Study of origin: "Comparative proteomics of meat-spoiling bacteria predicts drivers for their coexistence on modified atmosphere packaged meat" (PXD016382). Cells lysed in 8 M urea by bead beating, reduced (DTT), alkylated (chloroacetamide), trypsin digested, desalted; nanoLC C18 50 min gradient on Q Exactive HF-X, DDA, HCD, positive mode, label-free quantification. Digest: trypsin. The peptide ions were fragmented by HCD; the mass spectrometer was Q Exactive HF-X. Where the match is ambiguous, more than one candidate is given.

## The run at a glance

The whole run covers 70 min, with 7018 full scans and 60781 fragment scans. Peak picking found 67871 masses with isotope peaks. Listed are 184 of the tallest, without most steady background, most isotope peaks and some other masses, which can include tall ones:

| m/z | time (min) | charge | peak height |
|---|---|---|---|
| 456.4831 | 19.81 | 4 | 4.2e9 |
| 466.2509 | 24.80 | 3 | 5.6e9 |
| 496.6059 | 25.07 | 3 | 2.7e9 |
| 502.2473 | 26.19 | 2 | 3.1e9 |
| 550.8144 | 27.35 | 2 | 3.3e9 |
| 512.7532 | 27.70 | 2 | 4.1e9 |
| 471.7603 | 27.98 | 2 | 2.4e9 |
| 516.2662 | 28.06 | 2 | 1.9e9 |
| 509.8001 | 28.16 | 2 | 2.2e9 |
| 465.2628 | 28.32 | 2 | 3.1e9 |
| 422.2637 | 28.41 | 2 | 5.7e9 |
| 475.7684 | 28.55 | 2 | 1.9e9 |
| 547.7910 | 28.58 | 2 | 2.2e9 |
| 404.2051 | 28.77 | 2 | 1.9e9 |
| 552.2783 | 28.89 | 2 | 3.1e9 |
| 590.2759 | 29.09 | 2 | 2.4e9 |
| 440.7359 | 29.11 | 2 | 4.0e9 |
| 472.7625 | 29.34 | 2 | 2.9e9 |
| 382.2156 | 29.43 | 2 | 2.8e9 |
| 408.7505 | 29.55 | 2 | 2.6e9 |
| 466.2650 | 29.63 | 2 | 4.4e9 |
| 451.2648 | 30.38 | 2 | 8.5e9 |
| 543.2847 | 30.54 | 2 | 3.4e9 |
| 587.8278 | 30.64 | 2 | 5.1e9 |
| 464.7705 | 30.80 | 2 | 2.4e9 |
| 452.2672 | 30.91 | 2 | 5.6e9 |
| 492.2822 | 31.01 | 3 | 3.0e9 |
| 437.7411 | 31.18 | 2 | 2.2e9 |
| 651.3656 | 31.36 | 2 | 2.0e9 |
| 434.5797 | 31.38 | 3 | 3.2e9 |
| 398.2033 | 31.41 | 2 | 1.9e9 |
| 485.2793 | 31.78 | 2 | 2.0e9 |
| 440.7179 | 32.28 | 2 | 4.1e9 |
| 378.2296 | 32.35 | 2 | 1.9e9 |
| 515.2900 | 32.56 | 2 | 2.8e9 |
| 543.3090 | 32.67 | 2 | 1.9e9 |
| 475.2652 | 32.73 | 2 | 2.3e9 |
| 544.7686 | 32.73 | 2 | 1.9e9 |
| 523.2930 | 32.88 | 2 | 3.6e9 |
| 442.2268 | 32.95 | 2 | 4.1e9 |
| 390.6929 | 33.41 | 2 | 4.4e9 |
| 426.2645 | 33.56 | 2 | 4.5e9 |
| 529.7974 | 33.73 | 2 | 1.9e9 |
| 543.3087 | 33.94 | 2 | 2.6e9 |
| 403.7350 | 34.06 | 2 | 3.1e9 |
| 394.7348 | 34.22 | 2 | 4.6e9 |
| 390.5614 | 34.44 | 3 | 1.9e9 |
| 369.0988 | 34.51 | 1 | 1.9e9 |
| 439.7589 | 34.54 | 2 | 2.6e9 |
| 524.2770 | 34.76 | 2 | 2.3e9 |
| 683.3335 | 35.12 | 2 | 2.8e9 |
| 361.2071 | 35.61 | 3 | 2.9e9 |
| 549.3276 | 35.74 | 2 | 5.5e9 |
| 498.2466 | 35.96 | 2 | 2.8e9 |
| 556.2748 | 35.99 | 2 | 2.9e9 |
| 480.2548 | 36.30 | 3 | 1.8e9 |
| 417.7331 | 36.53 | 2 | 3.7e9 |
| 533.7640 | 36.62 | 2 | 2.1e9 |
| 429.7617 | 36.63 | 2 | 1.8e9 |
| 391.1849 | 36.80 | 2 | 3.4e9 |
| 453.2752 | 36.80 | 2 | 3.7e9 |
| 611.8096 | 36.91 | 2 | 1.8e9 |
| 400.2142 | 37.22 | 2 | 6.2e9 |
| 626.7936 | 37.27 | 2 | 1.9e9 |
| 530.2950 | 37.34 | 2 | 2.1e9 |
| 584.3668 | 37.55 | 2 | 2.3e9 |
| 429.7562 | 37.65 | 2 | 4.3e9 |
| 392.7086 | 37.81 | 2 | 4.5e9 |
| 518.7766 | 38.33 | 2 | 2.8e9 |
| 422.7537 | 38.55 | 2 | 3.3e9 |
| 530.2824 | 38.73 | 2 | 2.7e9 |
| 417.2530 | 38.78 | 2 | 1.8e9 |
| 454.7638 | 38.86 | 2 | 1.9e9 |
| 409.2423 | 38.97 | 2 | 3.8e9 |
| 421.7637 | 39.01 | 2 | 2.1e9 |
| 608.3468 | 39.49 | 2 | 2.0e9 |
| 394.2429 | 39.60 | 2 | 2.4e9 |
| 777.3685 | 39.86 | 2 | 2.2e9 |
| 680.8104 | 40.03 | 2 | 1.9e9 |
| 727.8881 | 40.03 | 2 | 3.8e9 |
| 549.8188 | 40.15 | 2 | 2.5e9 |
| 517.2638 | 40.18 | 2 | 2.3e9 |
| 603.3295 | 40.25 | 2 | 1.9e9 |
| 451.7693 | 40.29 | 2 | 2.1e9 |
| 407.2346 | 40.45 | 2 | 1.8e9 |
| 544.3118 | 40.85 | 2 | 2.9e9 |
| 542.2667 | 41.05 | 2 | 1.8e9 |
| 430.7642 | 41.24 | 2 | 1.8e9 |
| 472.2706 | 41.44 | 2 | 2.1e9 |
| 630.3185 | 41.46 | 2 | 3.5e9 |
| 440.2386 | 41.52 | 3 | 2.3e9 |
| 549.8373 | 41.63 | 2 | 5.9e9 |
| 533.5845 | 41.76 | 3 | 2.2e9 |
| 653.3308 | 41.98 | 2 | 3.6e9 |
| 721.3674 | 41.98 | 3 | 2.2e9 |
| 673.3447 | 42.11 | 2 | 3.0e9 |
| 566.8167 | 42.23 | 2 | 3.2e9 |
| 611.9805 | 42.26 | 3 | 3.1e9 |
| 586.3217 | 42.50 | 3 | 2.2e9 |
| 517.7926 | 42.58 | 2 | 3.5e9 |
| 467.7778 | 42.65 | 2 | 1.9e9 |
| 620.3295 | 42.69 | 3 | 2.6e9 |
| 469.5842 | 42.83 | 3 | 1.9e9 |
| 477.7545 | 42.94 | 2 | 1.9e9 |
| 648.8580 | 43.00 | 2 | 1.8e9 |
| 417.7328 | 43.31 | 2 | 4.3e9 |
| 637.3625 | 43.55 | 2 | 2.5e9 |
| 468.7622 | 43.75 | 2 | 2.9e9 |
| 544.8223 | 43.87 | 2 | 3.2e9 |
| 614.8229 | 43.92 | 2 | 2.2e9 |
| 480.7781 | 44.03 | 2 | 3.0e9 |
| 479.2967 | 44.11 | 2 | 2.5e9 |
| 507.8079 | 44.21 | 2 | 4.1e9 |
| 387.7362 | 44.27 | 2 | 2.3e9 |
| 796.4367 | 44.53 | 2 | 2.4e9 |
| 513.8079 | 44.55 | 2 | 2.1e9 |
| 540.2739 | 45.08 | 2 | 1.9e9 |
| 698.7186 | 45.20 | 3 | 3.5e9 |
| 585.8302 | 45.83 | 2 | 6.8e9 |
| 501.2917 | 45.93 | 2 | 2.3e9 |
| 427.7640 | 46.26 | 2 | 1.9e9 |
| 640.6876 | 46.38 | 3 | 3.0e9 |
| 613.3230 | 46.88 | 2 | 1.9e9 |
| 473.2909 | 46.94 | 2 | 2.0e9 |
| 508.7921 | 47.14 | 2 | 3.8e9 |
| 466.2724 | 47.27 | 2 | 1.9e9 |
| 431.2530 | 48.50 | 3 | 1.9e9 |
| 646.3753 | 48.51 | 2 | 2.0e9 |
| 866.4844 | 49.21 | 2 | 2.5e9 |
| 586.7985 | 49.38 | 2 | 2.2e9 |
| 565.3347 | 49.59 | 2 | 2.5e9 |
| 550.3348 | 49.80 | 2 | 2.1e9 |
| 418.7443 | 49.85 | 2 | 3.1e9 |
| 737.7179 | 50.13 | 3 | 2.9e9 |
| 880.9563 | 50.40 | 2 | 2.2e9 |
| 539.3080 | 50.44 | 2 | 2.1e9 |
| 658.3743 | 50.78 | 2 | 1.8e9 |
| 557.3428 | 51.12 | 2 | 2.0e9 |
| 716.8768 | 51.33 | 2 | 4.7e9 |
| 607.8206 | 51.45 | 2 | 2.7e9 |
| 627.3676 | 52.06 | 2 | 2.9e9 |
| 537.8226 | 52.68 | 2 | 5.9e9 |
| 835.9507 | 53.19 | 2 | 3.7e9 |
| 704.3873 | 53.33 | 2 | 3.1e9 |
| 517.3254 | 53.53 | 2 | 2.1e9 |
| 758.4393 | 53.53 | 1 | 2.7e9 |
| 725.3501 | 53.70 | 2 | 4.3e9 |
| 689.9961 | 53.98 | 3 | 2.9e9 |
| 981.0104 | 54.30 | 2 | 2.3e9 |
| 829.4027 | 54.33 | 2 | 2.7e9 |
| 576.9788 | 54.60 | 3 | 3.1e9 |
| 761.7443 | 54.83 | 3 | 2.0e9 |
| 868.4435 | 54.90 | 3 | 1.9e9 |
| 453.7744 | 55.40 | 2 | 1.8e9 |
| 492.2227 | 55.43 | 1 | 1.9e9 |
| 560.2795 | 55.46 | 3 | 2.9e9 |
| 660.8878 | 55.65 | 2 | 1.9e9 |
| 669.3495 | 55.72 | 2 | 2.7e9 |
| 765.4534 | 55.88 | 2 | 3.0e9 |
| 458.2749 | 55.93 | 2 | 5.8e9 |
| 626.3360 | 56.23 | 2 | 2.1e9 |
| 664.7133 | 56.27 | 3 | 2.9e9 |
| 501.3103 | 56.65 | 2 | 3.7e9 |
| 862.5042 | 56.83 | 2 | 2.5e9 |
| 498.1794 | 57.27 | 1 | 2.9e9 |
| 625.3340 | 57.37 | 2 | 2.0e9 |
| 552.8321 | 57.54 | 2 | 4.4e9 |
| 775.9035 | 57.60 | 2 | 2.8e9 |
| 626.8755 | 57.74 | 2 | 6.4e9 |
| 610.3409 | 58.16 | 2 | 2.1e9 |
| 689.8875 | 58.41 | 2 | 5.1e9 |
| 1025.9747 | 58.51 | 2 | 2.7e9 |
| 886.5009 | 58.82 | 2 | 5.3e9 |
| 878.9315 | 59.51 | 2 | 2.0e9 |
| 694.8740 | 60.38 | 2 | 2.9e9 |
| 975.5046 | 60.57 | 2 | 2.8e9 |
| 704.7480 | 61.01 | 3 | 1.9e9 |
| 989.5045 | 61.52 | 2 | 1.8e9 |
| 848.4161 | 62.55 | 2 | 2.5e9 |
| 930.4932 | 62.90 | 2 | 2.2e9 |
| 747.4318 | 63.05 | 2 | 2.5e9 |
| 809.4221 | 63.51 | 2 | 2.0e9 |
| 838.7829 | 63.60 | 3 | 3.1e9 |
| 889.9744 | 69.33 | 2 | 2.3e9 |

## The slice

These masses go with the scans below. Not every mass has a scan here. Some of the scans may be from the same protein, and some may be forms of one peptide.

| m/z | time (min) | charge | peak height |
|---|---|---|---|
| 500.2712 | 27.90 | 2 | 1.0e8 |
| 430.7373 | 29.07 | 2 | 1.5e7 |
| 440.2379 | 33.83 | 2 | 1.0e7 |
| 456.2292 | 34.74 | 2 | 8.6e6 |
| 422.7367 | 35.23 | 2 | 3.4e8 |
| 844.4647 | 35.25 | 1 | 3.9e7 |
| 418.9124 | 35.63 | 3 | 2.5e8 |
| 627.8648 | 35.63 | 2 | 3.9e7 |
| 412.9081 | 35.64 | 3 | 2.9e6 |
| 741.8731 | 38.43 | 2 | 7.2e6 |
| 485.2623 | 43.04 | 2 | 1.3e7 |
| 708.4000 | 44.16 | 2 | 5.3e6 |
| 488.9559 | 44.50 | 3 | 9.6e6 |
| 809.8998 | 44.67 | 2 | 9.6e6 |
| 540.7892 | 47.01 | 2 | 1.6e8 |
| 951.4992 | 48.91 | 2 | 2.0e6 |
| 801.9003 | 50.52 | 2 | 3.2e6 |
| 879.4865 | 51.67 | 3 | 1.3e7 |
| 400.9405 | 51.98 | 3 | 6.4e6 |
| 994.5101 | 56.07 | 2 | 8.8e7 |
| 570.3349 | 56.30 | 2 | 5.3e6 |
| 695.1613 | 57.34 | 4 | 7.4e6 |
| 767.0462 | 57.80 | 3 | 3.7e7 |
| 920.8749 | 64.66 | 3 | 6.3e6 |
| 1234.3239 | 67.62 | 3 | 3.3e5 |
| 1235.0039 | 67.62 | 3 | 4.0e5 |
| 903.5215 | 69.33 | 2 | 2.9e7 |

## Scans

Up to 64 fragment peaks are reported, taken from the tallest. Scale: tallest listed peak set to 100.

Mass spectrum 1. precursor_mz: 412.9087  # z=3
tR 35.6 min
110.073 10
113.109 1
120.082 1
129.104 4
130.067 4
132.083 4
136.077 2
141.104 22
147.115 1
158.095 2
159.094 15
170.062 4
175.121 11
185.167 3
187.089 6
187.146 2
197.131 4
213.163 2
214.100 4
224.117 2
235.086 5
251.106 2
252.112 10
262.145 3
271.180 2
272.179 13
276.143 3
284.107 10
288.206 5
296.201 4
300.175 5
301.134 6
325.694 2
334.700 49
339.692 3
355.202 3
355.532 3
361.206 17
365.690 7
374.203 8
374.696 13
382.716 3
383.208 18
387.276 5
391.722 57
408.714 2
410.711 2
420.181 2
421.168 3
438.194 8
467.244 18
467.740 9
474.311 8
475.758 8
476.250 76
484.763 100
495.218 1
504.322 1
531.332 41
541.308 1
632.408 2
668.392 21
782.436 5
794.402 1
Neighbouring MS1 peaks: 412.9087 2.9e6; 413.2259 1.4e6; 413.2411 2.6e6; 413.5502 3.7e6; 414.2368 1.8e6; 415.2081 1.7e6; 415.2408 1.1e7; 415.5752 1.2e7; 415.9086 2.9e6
Annotated peaks: -
Peptide: no reliable match

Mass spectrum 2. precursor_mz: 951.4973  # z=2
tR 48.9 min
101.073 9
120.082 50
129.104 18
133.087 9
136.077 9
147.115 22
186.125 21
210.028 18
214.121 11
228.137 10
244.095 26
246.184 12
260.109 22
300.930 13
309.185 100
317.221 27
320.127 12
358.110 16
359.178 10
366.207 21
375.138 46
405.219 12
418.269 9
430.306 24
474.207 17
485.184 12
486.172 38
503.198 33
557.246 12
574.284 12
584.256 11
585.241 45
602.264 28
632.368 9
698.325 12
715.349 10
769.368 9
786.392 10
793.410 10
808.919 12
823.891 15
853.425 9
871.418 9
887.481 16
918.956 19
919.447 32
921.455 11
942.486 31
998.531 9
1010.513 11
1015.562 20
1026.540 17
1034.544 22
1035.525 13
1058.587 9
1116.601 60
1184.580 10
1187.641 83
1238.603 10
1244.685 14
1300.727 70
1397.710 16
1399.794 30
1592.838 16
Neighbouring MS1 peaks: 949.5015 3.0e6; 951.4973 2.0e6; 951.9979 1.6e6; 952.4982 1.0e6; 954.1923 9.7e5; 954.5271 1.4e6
Annotated peaks: 147.115 y1; 246.184 y2; 317.221 y3; 430.306 y4; 1015.562 y9; 1116.601 y10; 1187.641 y11; 1300.727 y12; 1399.794 y13; 244.095 b2; 375.138 b3; 503.198 b4; 602.264 b5; 715.349 b6; 786.392 b7; 129.104 y1-H2O; 998.531 y9-NH3; 358.110 b3-NH3; 485.184 b4-H2O; 486.172 b4-NH3; 584.256 b5-H2O; 585.241 b5-NH3; 698.325 b6-NH3; 769.368 b7-NH3; 101.073 a1; 942.486 precursor-H2O^2+; 228.137 QV internal; 260.109 MQ internal; 359.178 MQV internal; 474.207 DMQV internal
Peptide: QDMQVLATQNDEVIAVK, 0.99

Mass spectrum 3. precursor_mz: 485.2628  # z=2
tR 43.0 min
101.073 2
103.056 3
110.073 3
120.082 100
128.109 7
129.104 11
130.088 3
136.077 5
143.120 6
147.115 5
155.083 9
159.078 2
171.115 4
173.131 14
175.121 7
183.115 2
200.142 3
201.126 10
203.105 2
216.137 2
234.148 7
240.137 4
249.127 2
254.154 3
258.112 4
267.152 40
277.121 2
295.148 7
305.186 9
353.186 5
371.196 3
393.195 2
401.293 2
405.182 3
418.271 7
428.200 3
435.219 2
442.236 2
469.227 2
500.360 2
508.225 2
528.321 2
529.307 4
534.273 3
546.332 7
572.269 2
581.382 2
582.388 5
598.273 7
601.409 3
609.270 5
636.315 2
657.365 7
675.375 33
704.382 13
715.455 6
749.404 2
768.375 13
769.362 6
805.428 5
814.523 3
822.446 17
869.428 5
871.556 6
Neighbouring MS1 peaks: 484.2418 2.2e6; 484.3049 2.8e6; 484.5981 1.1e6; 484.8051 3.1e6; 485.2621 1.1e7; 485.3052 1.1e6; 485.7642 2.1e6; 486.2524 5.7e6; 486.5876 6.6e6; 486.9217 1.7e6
Annotated peaks: 147.115 y1; 234.148 y2; 305.186 y3; 418.271 y4; 546.332 y5; 675.375 y6; 822.446 y7; 295.148 b2; 129.104 y1-H2O; 130.088 y1-NH3; 216.137 y2-H2O; 201.126 y4-NH3^2+; 528.321 y5-H2O; 529.307 y5-NH3; 657.365 y6-H2O; 267.152 a2; 159.078 AS internal; 249.127 FE-CO internal; 258.112 EQ internal; 277.121 FE internal; 353.186 EQL-H2O internal; 371.196 EQL internal; 405.182 FEQ internal; 442.236 EQLA internal; 101.073 imm. Q; 120.082 imm. F
Peptide: FFEQLASK, 0.99
Probable second peptide in the scan: GAHQLELVTDSMR, charge 3, m/z 486.25; its peaks: 175.121 y1; 393.195 y3; 508.225 y4; 609.270 y5; 636.315 b6; 749.404 b7

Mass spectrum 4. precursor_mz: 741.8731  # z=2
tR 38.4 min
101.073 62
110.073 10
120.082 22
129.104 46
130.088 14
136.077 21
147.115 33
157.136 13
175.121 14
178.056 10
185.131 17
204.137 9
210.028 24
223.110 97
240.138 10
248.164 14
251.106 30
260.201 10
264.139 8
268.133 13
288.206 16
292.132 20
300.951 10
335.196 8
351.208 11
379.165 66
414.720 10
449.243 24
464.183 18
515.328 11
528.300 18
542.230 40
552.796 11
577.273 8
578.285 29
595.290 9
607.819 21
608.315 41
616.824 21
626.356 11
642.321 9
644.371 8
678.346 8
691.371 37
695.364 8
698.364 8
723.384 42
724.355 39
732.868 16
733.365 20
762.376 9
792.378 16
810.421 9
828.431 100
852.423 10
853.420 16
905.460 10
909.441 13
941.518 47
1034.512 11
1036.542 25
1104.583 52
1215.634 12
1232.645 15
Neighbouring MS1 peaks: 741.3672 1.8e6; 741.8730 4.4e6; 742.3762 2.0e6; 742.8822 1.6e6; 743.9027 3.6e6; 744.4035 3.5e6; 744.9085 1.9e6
Annotated peaks: 147.115 y1; 248.164 y2; 335.196 y3; 449.243 y4; 578.285 y5; 691.371 y6; 828.431 y7; 414.720 y7^2+; 941.518 y8; 1104.583 y9; 552.796 y9^2+; 1232.645 y10; 616.824 y10^2+; 698.364 y11^2+; 251.106 b2; 379.165 b3; 542.230 b4; 792.378 b6; 905.460 b7; 1034.512 b8; 129.104 y1-H2O; 130.088 y1-NH3; 810.421 y7-H2O; 607.819 y10-H2O^2+; 608.315 y10-NH3^2+; 223.110 a2; 732.868 precursor-H2O^2+; 733.365 precursor-NH3^2+; 264.139 YQ-CO internal; 292.132 YQ internal; 101.073 imm. Q; 110.073 imm. H; 136.077 imm. Y
Peptide: SYQYIHLENSTK, 0.99

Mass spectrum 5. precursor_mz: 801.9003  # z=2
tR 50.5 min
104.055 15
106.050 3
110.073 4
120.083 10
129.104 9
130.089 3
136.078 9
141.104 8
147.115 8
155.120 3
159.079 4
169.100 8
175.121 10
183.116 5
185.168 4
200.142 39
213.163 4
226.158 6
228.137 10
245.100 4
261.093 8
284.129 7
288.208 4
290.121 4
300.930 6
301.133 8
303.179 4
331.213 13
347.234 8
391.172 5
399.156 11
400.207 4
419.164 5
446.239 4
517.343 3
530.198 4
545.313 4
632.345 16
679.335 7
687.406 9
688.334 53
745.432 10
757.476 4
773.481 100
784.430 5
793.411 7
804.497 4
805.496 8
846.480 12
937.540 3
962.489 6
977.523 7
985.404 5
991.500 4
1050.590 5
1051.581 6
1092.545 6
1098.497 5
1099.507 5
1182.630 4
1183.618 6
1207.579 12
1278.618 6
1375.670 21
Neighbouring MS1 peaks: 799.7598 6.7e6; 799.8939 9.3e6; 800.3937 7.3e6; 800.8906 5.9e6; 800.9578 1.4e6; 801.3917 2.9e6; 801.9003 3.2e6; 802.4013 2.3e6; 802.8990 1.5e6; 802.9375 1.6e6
Annotated peaks: 175.121 y1; 331.213 y3; 446.239 y4; 545.313 y5; 632.345 y6; 745.432 y7; 846.480 y8; 977.523 y9; 1092.545 y10; 1207.579 y11; 1278.618 y12; 1375.670 y13; 688.334 y13^2+; 228.137 b2; 679.335 y13-H2O^2+; 200.142 a2; 141.104 PA-CO internal; 169.100 PA internal; 284.129 PAD internal; 399.156 PADD internal; 530.198 PADDM internal; 104.055 imm. M
Peptide: NLPADDMTLSVDGVR, 0.99

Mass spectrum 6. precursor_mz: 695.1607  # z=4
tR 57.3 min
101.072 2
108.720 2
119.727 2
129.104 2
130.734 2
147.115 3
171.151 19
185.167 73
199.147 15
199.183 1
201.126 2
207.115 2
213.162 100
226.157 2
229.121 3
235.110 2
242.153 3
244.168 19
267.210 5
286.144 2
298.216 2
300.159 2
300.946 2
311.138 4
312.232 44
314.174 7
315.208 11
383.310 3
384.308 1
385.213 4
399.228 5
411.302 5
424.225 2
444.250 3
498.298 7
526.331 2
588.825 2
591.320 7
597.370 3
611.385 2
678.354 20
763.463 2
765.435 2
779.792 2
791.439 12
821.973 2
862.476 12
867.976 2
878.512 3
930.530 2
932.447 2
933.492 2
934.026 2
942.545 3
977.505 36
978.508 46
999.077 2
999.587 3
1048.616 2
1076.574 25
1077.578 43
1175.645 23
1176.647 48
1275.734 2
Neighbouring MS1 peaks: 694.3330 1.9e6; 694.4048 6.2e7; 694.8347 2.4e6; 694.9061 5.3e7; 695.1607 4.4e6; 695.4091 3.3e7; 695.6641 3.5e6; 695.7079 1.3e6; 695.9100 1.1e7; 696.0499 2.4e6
Annotated peaks: 147.115 y1; 930.530 y9; 765.435 y14^2+; 821.973 y15^2+; 878.512 y16^2+; 942.545 y17^2+; 999.077 y18^2+; 1048.616 y19^2+; 779.792 y21^3+; 129.104 y1-H2O; 934.026 y17-NH3^2+; 311.138 b3-NH3; 424.225 b4-NH3; 763.463 b7-H2O; 101.072 a1; 999.587 y18^2+ 13C
Peptide: QAQILQVIQLLNNDKKPTGTVQLSK, 0.90
Probable second peptide in the scan: LVVVDALSFEAPK, charge 2, m/z 694.40; its peaks: 213.162 b2; 244.168 y2; 312.232 b3; 315.208 y3; 411.302 b4; 444.250 y4; 526.331 b5; 591.320 y5; 597.370 b6; 678.354 y6; 791.439 y7; 862.476 y8; 977.505 y9; 1076.574 y10; 1175.645 y11

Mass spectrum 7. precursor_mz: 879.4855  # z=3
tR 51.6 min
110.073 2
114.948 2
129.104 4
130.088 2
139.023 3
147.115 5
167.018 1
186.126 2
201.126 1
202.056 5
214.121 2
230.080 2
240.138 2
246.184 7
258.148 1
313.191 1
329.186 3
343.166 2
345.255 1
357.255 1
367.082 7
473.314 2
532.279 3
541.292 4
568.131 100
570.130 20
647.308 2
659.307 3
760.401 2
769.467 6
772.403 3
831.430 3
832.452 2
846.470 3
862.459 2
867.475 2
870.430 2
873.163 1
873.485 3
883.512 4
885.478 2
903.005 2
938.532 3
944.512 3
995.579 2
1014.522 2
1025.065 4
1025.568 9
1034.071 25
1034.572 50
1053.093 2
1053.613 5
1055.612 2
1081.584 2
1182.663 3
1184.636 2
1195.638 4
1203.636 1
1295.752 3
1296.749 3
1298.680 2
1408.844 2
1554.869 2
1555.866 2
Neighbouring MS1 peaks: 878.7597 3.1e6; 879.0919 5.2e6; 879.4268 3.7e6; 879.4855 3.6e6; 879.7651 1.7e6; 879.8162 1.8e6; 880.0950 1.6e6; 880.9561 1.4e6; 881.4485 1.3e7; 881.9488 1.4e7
Annotated peaks: 147.115 y1; 246.184 y2; 532.279 y5; 647.308 y6; 760.401 y7; 831.430 y8; 944.512 y9; 1081.584 y10; 541.292 y10^2+; 201.126 b2; 1554.869 b15; 846.470 b16^2+; 903.005 b17^2+; 938.532 b18^2+; 1195.638 b23^2+; 129.104 y1-H2O; 130.088 y1-NH3; 873.485 precursor-NH3^3+; 110.073 imm. H; 1555.866 b15 13C
Peptide: ISASTQESRPILTGIHLALN[Deamidated]GNDVK as its M+1 isotope, 0.90

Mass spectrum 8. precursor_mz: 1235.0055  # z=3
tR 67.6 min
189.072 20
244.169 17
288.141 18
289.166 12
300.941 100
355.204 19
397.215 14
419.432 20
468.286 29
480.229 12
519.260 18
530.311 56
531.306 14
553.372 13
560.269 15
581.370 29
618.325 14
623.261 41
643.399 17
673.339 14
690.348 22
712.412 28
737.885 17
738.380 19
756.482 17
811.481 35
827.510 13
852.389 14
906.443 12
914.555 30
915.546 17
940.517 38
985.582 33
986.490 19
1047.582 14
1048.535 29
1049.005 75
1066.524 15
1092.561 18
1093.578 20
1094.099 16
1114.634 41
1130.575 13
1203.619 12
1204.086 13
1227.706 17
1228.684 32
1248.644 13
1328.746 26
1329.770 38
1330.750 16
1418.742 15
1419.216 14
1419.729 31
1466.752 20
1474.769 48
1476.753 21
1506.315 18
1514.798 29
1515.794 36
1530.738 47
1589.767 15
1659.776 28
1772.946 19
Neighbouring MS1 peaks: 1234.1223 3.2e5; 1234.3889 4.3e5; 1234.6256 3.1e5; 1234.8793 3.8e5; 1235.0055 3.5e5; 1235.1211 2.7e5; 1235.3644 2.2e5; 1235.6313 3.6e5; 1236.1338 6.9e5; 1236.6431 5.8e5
Annotated peaks: 289.166 y2; 530.311 y5; 643.399 y6; 756.482 y7; 827.510 y8; 914.555 y9; 985.582 y10; 1114.634 y11; 1227.706 y12; 1328.746 y13; 1772.946 y17; 1094.099 y21^2+; 1506.315 y28^2+; 690.348 b6; 1514.798 b13; 1130.575 b20^2+; 712.412 y14-H2O^2+; 673.339 b6-NH3; 1515.794 b13 13C
Peptide: LLEGNYPETDRLIPTESTTQ[Deamidated]LTIEASALLGAINR as its M+2 isotope, 0.45; else LLEGNYPETDRLIPTESTTQLTIEASALLGAINR as its M+3 isotope, 0.40

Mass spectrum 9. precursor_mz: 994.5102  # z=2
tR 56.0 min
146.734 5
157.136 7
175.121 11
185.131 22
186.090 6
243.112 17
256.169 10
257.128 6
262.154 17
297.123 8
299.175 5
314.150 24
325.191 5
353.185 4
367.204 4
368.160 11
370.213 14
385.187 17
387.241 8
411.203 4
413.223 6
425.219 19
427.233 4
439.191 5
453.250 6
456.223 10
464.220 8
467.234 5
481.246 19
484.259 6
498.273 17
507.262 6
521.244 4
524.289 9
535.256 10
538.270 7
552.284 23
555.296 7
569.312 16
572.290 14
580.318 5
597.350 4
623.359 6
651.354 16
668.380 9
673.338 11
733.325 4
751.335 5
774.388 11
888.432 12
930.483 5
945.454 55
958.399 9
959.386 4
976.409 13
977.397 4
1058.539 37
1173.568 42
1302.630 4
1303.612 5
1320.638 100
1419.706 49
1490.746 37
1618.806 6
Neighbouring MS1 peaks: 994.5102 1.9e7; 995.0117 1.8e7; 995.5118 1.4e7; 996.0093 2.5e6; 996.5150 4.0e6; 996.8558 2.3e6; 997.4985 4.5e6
Annotated peaks: 175.121 y1; 262.154 y2; 425.219 y3; 572.290 y4; 673.338 y5; 774.388 y6; 888.432 y7; 945.454 y8; 1058.539 y9; 1173.568 y10; 1320.638 y11; 1419.706 y12; 1490.746 y13; 1618.806 y14; 185.131 b2; 256.169 b3; 370.213 b4; 498.273 b5; 569.312 b6; 668.380 b7; 930.483 b9; 1302.630 y11-H2O; 1303.612 y11-NH3; 353.185 b4-NH3; 481.246 b5-NH3; 552.284 b6-NH3; 651.354 b7-NH3; 157.136 a2; 186.090 AN internal; 243.112 NQ internal; 257.128 AAN internal; 299.175 QAV internal; 314.150 ANQ internal; 385.187 AANQ internal; 413.223 NQAV internal; 464.220 NTTF internal
Peptide: LAANQAVFDLGNTTFYSR, 0.99

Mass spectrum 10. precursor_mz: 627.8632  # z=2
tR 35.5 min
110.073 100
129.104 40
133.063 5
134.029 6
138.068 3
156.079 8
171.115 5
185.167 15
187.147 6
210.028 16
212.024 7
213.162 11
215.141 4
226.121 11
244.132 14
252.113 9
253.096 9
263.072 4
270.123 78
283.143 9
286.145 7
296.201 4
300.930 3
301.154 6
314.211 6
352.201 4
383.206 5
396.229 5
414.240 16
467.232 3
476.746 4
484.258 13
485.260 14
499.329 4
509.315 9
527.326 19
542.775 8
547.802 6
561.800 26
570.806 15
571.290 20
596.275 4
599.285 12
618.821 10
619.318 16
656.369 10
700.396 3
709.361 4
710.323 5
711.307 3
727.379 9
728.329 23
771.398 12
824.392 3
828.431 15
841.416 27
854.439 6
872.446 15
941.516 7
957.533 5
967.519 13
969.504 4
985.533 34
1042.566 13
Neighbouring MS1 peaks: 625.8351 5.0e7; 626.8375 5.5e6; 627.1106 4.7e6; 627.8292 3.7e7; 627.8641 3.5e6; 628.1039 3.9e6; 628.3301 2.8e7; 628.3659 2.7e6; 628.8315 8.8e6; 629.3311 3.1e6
Annotated peaks: 727.379 y7; 828.431 y8; 941.516 y9; 1042.566 y10; 213.162 b2; 314.211 b3; 129.104 y1-H2O; 296.201 b3-H2O; 185.167 a2; 110.073 imm. H
Peptide: IVTLTGTDAHVK, 0.90
Probable second peptide in the scan: LGDKLEDTIHN, charge 2, m/z 627.83; its peaks: 133.063 y1; 171.115 b2; 270.123 y2; 286.145 b3; 383.206 y3; 414.240 b4; 484.258 y4; 527.326 b5; 599.285 y5; 656.369 b6; 728.329 y6; 771.398 b7; 841.416 y7; 872.446 b8; 985.533 b9

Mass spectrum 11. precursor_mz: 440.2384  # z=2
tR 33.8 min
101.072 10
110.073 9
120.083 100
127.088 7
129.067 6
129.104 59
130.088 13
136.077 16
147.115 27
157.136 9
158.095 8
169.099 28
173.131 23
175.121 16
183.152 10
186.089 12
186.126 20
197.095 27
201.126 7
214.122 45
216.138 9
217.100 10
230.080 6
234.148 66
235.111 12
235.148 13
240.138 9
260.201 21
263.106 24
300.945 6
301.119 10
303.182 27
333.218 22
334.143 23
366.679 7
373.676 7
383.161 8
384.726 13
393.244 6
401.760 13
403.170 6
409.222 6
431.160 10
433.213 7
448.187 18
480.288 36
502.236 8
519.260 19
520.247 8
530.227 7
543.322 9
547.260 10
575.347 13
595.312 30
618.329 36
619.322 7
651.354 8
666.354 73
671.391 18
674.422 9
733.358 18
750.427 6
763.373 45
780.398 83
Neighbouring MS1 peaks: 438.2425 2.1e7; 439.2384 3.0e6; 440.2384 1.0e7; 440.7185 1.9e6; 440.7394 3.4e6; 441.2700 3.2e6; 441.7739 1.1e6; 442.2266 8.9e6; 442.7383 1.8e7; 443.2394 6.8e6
Annotated peaks: 147.115 y1; 234.148 y2; 333.218 y3; 480.288 y4; 595.312 y5; 666.354 y6; 780.398 y7; 214.122 b2; 547.260 b5; 733.358 b7; 129.104 y1-H2O; 130.088 y1-NH3; 216.138 y2-H2O; 763.373 y7-NH3; 197.095 b2-NH3; 383.161 b4-NH3; 530.227 b5-NH3; 186.126 a2; 519.260 a5; 158.095 NA-CO internal; 186.089 NA internal; 235.111 DF-CO internal; 263.106 DF internal; 301.119 NAD internal; 334.143 ADF internal; 433.213 ADFV internal; 448.187 NADF internal; 120.083 imm. F
Peptide: VNADFVSK, 0.99

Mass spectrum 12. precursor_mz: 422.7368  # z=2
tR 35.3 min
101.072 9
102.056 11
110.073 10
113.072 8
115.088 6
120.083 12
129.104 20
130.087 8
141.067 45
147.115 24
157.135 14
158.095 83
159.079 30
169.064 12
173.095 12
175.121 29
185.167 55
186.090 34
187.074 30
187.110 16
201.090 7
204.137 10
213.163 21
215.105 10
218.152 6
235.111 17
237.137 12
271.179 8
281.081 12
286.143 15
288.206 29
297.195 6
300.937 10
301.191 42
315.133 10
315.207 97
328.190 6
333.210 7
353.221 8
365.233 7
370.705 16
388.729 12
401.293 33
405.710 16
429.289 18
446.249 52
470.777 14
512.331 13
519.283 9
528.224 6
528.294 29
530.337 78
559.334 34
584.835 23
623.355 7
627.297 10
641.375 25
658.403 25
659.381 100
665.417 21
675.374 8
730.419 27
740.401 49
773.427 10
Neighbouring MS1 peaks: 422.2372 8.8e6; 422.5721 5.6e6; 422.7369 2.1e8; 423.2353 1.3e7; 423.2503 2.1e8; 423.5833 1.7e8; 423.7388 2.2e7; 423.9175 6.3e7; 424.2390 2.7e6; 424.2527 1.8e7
Annotated peaks: 147.115 y1; 218.152 y2; 315.207 y3; 446.249 y4; 559.334 y5; 658.403 y6; 773.427 y7; 187.074 b2; 286.143 b3; 129.104 y1-H2O; 130.087 y1-NH3; 297.195 y3-H2O; 641.375 y6-NH3; 169.064 b2-H2O; 159.079 a2
Peptide: ADVIMPAK, 0.90
Probable second peptide in the scan: VLDFQHVKPGK, charge 3, m/z 423.25; its peaks: 204.137 y2; 213.163 b2; 301.191 y3; 328.190 b3; 429.289 y4; 665.417 y6

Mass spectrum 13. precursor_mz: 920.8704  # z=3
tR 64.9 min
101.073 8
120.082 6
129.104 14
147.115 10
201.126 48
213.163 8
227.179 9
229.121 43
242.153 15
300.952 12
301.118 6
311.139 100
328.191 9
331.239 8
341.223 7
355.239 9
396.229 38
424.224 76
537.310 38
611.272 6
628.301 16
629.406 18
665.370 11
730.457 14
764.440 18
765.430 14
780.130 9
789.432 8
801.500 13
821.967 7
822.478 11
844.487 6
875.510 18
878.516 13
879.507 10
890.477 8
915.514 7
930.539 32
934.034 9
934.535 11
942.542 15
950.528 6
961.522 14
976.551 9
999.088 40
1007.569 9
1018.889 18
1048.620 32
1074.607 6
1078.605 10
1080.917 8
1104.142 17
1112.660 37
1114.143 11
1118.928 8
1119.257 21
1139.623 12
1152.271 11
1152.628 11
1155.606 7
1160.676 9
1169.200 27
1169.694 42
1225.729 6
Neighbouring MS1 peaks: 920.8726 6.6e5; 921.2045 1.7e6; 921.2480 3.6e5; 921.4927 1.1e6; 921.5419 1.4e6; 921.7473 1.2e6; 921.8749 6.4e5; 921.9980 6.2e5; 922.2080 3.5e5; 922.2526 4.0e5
Compared with scan 6, this peptide measures about 17.02 Da lighter. Shared peaks include scan 6's y1, y9, y14^2+, y15^2+, y16^2+, y17^2+, y18^2+ and y19^2+.
Annotated peaks: 147.115 y1; 930.539 y9; 765.430 y14^2+; 821.967 y15^2+; 878.516 y16^2+; 942.542 y17^2+; 999.088 y18^2+; 1048.620 y19^2+; 1112.660 y20^2+; 1169.200 y21^2+; 1225.729 y22^2+; 311.139 b3; 424.224 b4; 537.310 b5; 665.370 b6; 764.440 b7; 129.104 y1-H2O; 1169.694 y11-NH3; 934.034 y17-NH3^2+; 1104.142 y20-NH3^2+; 1160.676 y21-NH3^2+; 396.229 a4; 201.126 TV internal; 213.163 VI internal; 227.179 IL internal; 242.153 QI internal; 341.223 LQV internal; 355.239 QIL internal; 101.073 imm. Q; 934.535 y17-NH3^2+ 13C
Peptide: [Gln->pyro-Glu]-QAQILQVIQLLNNDKKPTGTVQLSK, 0.90

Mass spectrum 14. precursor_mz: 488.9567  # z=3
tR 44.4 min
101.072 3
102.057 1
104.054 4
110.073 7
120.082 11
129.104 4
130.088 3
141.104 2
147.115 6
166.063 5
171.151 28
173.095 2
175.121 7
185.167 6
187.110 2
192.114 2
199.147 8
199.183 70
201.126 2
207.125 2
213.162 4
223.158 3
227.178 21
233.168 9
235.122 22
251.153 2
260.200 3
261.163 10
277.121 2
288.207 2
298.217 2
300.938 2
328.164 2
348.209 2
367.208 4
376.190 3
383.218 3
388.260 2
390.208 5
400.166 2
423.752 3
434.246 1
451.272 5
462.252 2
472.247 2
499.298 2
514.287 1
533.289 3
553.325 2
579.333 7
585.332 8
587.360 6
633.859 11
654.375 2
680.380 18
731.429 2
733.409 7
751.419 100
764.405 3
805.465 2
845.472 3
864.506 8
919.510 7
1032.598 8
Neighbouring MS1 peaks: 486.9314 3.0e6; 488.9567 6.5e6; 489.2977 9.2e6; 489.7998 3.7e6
Annotated peaks: 147.115 y1; 260.200 y2; 388.260 y3; 587.360 y5; 805.465 y7; 919.510 y8; 1032.598 y9; 585.332 y10^2+; 633.859 y11^2+; 199.147 b2; 731.429 b7; 129.104 y1-H2O; 130.088 y1-NH3; 499.298 y4-NH3; 171.151 a2; 328.164 AQQ internal; 348.209 PHI internal; 462.252 PHIN internal; 533.289 PHINA internal; 101.072 imm. Q; 110.073 imm. H; 120.082 imm. F
Peptide: VVPHINAFAQQIK, 0.99
Probable second peptide in the scan: LIATQYLR, charge 2, m/z 489.30; its peaks: 175.121 y1; 227.178 b2; 288.207 y2; 298.217 b3; 451.272 y3; 579.333 y4; 680.380 y5; 751.419 y6; 864.506 y7

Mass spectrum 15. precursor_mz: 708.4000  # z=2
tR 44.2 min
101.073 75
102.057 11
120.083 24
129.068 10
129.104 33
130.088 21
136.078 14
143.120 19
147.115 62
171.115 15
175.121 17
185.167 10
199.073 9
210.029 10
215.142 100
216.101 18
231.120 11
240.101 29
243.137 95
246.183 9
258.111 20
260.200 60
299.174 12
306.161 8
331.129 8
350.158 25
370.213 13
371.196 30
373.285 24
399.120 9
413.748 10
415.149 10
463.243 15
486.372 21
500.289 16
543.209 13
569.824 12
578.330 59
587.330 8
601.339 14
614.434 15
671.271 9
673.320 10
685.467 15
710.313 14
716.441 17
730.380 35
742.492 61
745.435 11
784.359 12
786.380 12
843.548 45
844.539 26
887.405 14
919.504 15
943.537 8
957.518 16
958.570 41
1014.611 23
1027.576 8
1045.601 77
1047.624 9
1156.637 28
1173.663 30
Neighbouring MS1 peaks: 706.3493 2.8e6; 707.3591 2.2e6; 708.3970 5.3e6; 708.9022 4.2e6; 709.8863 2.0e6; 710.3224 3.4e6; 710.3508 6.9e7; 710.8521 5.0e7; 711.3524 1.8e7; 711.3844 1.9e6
Annotated peaks: 147.115 y1; 260.200 y2; 373.285 y3; 486.372 y4; 614.434 y5; 685.467 y6; 742.492 y7; 843.548 y8; 958.570 y9; 1045.601 y10; 1173.663 y11; 587.330 y11^2+; 243.137 b2; 371.196 b3; 129.104 y1-H2O; 130.088 y1-NH3; 1156.637 y11-NH3; 578.330 y11-H2O^2+; 784.359 b8-H2O; 215.142 a2; 129.068 GA internal; 216.101 QS internal; 240.101 EQ-H2O internal; 258.111 EQ internal; 331.129 QSD internal; 370.213 GAQL internal; 101.073 imm. Q; 102.057 imm. E
Peptide: IEQSDTGAQLIIK, 0.99

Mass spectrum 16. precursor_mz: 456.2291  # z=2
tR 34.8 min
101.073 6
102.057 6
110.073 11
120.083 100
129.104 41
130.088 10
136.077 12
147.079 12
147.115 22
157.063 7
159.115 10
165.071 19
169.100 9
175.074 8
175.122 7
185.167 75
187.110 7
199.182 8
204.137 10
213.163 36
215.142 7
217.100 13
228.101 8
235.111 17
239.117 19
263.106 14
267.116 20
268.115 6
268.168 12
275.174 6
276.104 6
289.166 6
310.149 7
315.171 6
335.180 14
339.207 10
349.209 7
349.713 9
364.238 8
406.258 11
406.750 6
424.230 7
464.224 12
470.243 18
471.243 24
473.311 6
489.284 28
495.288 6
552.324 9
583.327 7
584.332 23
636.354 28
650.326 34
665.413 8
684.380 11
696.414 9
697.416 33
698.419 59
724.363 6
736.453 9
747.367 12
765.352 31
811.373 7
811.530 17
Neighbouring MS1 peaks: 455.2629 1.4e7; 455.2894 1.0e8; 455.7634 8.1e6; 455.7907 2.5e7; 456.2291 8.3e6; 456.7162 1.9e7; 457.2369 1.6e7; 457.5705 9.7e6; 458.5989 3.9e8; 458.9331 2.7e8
Annotated peaks: 175.122 y1; 289.166 y2; 489.284 y4; 636.354 y5; 276.104 b2; 424.230 precursor-CH4SO^2+; 101.073 imm. Q; 120.083 imm. F
Peptide: M[Oxidation]QFSINR, 0.98

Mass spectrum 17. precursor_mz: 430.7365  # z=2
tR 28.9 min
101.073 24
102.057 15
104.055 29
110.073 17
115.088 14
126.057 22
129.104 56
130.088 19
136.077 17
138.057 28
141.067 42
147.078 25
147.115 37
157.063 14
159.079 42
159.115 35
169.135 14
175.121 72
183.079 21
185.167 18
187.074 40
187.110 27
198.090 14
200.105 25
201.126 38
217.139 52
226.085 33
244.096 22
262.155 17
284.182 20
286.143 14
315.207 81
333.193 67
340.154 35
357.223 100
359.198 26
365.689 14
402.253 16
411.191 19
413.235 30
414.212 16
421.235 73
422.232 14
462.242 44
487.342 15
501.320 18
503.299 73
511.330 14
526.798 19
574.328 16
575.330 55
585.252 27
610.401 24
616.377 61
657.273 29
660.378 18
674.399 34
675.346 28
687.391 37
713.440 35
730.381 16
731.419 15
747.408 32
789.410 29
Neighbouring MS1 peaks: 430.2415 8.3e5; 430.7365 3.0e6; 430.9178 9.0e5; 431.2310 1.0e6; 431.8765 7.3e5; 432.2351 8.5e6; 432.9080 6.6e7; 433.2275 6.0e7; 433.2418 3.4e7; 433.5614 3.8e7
Relative to scan 12, the neutral mass is about 16.00 Da heavier. Recurring here: scan 12's b2, b3, y1 and y3. Moved by the same mass: that scan's y4 to 462.242, y5 to 575.330, y6 to 674.399.
Annotated peaks: 147.115 y1; 315.207 y3; 462.242 y4; 575.330 y5; 674.399 y6; 187.074 b2; 286.143 b3; 129.104 y1-H2O; 130.088 y1-NH3; 201.126 y2-NH3; 511.330 y5-CH4SO; 610.401 y6-CH4SO; 159.079 a2; 104.055 imm. M
Peptide: ADVIM[Oxidation]PAK, 0.99

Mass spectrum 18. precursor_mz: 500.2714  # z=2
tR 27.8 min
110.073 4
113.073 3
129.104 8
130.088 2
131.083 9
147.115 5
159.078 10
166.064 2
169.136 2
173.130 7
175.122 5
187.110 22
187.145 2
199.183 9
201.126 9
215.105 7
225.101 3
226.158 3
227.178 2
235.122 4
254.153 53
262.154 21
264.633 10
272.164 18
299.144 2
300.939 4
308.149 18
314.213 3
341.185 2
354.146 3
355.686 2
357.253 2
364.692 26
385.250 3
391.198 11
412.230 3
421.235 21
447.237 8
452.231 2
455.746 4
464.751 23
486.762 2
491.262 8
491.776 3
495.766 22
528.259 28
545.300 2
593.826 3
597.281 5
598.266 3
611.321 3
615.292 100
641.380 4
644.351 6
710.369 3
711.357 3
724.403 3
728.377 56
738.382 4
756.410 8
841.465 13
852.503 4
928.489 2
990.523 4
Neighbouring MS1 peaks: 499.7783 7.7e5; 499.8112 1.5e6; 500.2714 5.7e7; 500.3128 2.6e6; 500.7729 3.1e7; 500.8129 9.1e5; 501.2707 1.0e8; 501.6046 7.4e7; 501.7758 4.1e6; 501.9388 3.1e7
Annotated peaks: 175.122 y1; 262.154 y2; 391.198 y3; 528.259 y4; 264.633 y4^2+; 615.292 y5; 308.149 y5^2+; 728.377 y6; 364.692 y6^2+; 841.465 y7; 421.235 y7^2+; 928.489 y8; 464.751 y8^2+; 159.078 b2; 272.164 b3; 385.250 b4; 738.382 b7; 597.281 y5-H2O; 598.266 y5-NH3; 299.144 y5-H2O^2+; 710.369 y6-H2O; 711.357 y6-NH3; 355.686 y6-H2O^2+; 412.230 y7-H2O^2+; 455.746 y8-H2O^2+; 254.153 b3-H2O; 131.083 a2; 357.253 a4; 491.262 precursor-H2O^2+; 173.130 SL-CO internal; 199.183 LL-CO internal; 201.126 SL internal; 225.101 SH internal; 227.178 LL internal; 314.213 SLL internal; 354.146 SHE internal; 110.073 imm. H
Peptide: ASLLSHESR, 0.99

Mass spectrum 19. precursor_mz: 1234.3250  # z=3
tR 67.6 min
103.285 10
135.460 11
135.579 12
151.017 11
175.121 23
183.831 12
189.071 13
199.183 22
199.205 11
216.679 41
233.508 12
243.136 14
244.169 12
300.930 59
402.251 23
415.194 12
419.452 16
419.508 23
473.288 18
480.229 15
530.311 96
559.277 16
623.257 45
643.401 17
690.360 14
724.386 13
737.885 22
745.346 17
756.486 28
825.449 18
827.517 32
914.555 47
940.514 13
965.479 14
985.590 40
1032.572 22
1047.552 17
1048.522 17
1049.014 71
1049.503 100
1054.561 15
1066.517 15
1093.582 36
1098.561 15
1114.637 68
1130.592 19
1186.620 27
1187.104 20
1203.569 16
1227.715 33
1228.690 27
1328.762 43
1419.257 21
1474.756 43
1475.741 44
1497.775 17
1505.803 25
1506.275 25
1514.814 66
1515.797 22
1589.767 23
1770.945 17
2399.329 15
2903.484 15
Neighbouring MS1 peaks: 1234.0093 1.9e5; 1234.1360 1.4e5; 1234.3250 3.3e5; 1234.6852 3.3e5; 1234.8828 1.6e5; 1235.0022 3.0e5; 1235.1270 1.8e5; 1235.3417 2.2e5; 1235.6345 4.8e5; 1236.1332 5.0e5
Annotated peaks: 175.121 y1; 402.251 y3; 473.288 y4; 530.311 y5; 643.401 y6; 756.486 y7; 827.517 y8; 914.555 y9; 985.590 y10; 1114.637 y11; 1227.715 y12; 1328.762 y13; 1093.582 y21^2+; 1505.803 y28^2+; 690.360 b6; 1514.814 b13; 1186.620 b21^2+; 1497.775 b13-NH3; 199.183 a2
Peptide: LLEGNYPETDRLIPTESTTQLTIEASALLGAINR as its M+1 isotope, 0.60; else LLEGN[Deamidated]YPETDRLIPTESTTQLTIEASALLGAINR, 0.20; else other, 0.20

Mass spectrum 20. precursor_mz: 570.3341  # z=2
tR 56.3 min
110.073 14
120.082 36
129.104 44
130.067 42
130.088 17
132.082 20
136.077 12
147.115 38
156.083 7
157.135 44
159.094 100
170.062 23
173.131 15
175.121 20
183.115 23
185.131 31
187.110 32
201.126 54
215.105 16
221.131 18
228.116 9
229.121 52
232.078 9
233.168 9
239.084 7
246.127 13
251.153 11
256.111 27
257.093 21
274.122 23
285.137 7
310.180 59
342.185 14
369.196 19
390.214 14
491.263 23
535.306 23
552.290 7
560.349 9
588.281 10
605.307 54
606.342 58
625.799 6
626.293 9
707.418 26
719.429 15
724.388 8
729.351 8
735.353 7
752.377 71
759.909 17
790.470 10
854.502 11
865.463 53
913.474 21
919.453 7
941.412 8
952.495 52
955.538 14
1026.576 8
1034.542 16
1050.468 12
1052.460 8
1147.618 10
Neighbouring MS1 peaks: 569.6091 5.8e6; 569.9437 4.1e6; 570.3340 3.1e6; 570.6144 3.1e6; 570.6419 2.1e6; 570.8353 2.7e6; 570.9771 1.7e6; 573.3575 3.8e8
Annotated peaks: 147.115 y1; 560.349 y5; 707.418 y6; 955.538 y8; 1026.576 y9; 185.131 b2; 129.104 y1-H2O; 130.088 y1-NH3; 157.135 a2; 120.082 imm. F
Peptide: LATFFSNIVK, 0.85; else other, 0.15

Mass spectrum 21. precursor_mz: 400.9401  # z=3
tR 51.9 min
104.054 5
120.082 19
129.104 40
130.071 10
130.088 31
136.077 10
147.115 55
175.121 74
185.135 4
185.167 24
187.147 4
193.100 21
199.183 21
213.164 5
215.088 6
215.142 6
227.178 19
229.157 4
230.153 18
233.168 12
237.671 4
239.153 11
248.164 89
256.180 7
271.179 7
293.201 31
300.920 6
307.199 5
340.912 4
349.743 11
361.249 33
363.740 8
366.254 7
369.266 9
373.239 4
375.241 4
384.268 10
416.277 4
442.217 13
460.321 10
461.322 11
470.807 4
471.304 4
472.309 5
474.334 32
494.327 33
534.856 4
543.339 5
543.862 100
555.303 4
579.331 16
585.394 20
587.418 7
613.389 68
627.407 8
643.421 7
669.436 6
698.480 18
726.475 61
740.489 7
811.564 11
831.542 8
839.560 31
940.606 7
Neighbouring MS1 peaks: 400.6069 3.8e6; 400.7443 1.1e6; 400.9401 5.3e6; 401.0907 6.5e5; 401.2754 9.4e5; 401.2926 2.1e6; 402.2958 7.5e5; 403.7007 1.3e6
Annotated peaks: 147.115 y1; 248.164 y2; 361.249 y3; 474.334 y4; 237.671 y4^2+; 587.418 y5; 831.542 y7; 416.277 y7^2+; 494.327 y8^2+; 543.862 y9^2+; 213.164 b2; 369.266 b3; 185.135 b3^2+; 613.389 b5; 307.199 b5^2+; 726.475 b6; 363.740 b6^2+; 839.560 b7; 129.104 y1-H2O; 130.088 y1-NH3; 230.153 y2-H2O; 229.157 y4-NH3^2+; 534.856 y9-H2O^2+; 185.167 a2; 585.394 a5; 698.480 a6; 811.564 a7; 187.147 IT-CO internal; 199.183 LL-CO internal; 215.142 IT internal; 227.178 LL internal; 256.180 VR internal; 471.304 PFLL internal; 120.082 imm. F
Peptide: IVRPFLLITK as its M+1 isotope, 0.99

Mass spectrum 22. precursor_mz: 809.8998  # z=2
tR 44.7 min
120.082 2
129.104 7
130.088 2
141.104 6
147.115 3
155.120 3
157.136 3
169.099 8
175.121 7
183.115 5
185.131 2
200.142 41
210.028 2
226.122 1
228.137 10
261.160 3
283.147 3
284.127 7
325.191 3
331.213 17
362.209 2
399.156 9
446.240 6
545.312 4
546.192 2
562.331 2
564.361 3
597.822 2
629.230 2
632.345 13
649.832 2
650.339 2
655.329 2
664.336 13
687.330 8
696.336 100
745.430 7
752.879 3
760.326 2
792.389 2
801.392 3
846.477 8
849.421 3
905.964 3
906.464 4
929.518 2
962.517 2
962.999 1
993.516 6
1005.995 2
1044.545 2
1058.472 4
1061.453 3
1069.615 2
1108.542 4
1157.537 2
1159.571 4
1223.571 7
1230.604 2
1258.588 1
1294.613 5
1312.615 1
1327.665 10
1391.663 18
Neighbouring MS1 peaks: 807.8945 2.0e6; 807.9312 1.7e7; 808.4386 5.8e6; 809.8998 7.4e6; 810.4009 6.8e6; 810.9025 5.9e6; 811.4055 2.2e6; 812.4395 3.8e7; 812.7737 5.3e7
Against scan 5, the neutral mass is about 16.00 Da heavier. Shared peaks include that scan's b2, y1, y3, y4, y5, y6, y7 and y8. Moved by the same mass: that scan's y9 to 993.516, y10 to 1108.542, y11 to 1223.571, y12 to 1294.613, y13 to 1391.663.
Annotated peaks: 175.121 y1; 331.213 y3; 446.240 y4; 545.312 y5; 632.345 y6; 745.430 y7; 846.477 y8; 993.516 y9; 1108.542 y10; 1223.571 y11; 1294.613 y12; 1391.663 y13; 696.336 y13^2+; 752.879 y14^2+; 228.137 b2; 325.191 b3; 929.518 y9-CH4SO; 1044.545 y10-CH4SO; 1159.571 y11-CH4SO; 1230.604 y12-CH4SO; 1327.665 y13-CH4SO; 664.336 y13-CH4SO^2+; 687.330 y13-H2O^2+; 200.142 a2; 801.392 precursor-NH3^2+; 141.104 PA-CO internal; 169.099 PA internal; 284.127 PAD internal; 399.156 PADD internal; 546.192 PADDM[Oxidation] internal
Peptide: NLPADDM[Oxidation]TLSVDGVR, 0.99
Probable second peptide in the scan: FYDFDRVDVTTNK, charge 2, m/z 810.40; its peaks: 147.115 y1; 261.160 y2; 362.209 y3; 1058.472 b8; 1157.537 b9; 1258.588 b10

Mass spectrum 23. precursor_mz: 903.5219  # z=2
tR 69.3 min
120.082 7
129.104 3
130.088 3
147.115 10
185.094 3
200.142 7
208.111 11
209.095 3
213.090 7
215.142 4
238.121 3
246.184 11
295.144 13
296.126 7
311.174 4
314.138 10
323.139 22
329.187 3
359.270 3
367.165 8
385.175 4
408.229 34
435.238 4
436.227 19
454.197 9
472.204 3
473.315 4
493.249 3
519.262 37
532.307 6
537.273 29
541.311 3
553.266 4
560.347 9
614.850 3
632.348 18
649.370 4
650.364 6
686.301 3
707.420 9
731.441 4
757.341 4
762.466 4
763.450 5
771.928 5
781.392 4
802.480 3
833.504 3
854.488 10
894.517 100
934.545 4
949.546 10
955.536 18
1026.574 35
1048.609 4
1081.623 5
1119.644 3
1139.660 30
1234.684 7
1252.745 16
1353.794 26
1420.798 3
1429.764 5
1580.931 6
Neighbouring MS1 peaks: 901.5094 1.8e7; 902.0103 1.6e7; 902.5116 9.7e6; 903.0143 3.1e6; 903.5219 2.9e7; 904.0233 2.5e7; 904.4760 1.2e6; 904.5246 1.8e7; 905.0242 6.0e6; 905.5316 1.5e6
Relative to scan 20, the neutral mass is about 666.38 Da heavier. The peaks in common include scan 20's y1, y5, y6, y8 and y9.
Annotated peaks: 147.115 y1; 246.184 y2; 359.270 y3; 473.315 y4; 560.347 y5; 707.420 y6; 854.488 y7; 955.536 y8; 1026.574 y9; 1139.660 y10; 1252.745 y11; 1353.794 y12; 1580.931 y15; 129.104 y1-H2O; 130.088 y1-NH3; 208.111 b2-H2O; 209.095 b2-NH3; 323.139 b4-NH3; 435.238 b5-H2O; 436.227 b5-NH3; 537.273 b6-NH3; 649.370 b7-H2O; 650.364 b7-NH3; 763.450 b8-NH3; 833.504 b9-H2O; 934.545 b10-H2O; 1081.623 b11-H2O; 1429.764 b14-H2O; 894.517 precursor-H2O^2+; 215.142 IT internal; 329.187 GGIT internal; 120.082 imm. F
Peptide: QPGGITLLATFFSNIVK, 0.99

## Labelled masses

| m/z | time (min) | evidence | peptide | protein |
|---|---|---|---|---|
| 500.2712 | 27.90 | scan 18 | ASLLSHESR | dnaN |
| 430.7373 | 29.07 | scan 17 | ADVIM[Oxidation]PAK | dnaN |
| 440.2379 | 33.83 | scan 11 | VNADFVSK | tilS |
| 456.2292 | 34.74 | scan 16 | M[Oxidation]QFSINR | dnaN |
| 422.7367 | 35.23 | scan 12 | ADVIMPAK | dnaN |
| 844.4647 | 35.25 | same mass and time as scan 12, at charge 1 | ADVIMPAK | dnaN |
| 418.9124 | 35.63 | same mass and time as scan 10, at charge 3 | IVTLTGTDAHVK | dnaN |
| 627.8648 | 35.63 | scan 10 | IVTLTGTDAHVK | dnaN |
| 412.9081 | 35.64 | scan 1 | unknown | - |
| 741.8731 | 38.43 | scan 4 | SYQYIHLENSTK | tilS |
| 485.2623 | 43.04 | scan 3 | FFEQLASK | tilS |
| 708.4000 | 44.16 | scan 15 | IEQSDTGAQLIIK | dnaN |
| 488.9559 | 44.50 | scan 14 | VVPHINAFAQQIK | tilS |
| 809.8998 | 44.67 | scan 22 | NLPADDM[Oxidation]TLSVDGVR | dnaN |
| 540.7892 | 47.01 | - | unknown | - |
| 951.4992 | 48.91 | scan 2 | QDMQVLATQNDEVIAVK | tilS |
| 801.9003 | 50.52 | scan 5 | NLPADDMTLSVDGVR | dnaN |
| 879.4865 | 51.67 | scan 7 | ISASTQESRPILTGIHLALN[Deamidated]GNDVK as its M+1 isotope | dnaN |
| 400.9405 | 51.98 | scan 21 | IVRPFLLITK as its M+1 isotope | tilS |
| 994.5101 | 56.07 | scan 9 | LAANQAVFDLGNTTFYSR | dnaN |
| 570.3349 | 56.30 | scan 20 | LATFFSNIVK | dnaN |
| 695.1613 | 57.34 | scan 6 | QAQILQVIQLLNNDKKPTGTVQLSK | tilS |
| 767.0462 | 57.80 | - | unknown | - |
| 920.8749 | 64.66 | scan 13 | [Gln->pyro-Glu]-QAQILQVIQLLNNDKKPTGTVQLSK | tilS |
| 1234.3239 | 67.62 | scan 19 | LLEGNYPETDRLIPTESTTQLTIEASALLGAINR as its M+1 isotope (uncertain) | dnaN, if the peptide is right |
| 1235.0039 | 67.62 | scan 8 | LLEGNYPETDRLIPTESTTQ[Deamidated]LTIEASALLGAINR as its M+2 isotope (uncertain) | dnaN |
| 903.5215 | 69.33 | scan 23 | QPGGITLLATFFSNIVK | dnaN |

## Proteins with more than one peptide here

- Scans 2, 3, 4, 6, 11, 13, 14 and 21: 7 peptides of tRNA(Ile)-lysidine synthase (tilS, A0AB35G1N2). These scans cover residues 99-106, 148-157, 203-215, 262-286, 293-304, 390-406 and 413-420 of its 435 residues.
- Scans 5, 7, 8, 9, 10, 12, 15, 16, 17, 18, 20, 22 and 23: 11 peptides of Beta sliding clamp (dnaN, A0AB35FYF8). These scans cover residues 1-7, 57-101, 149-173, 186-205 and 224-284 of its 377 residues. Scan 19 may belong here too.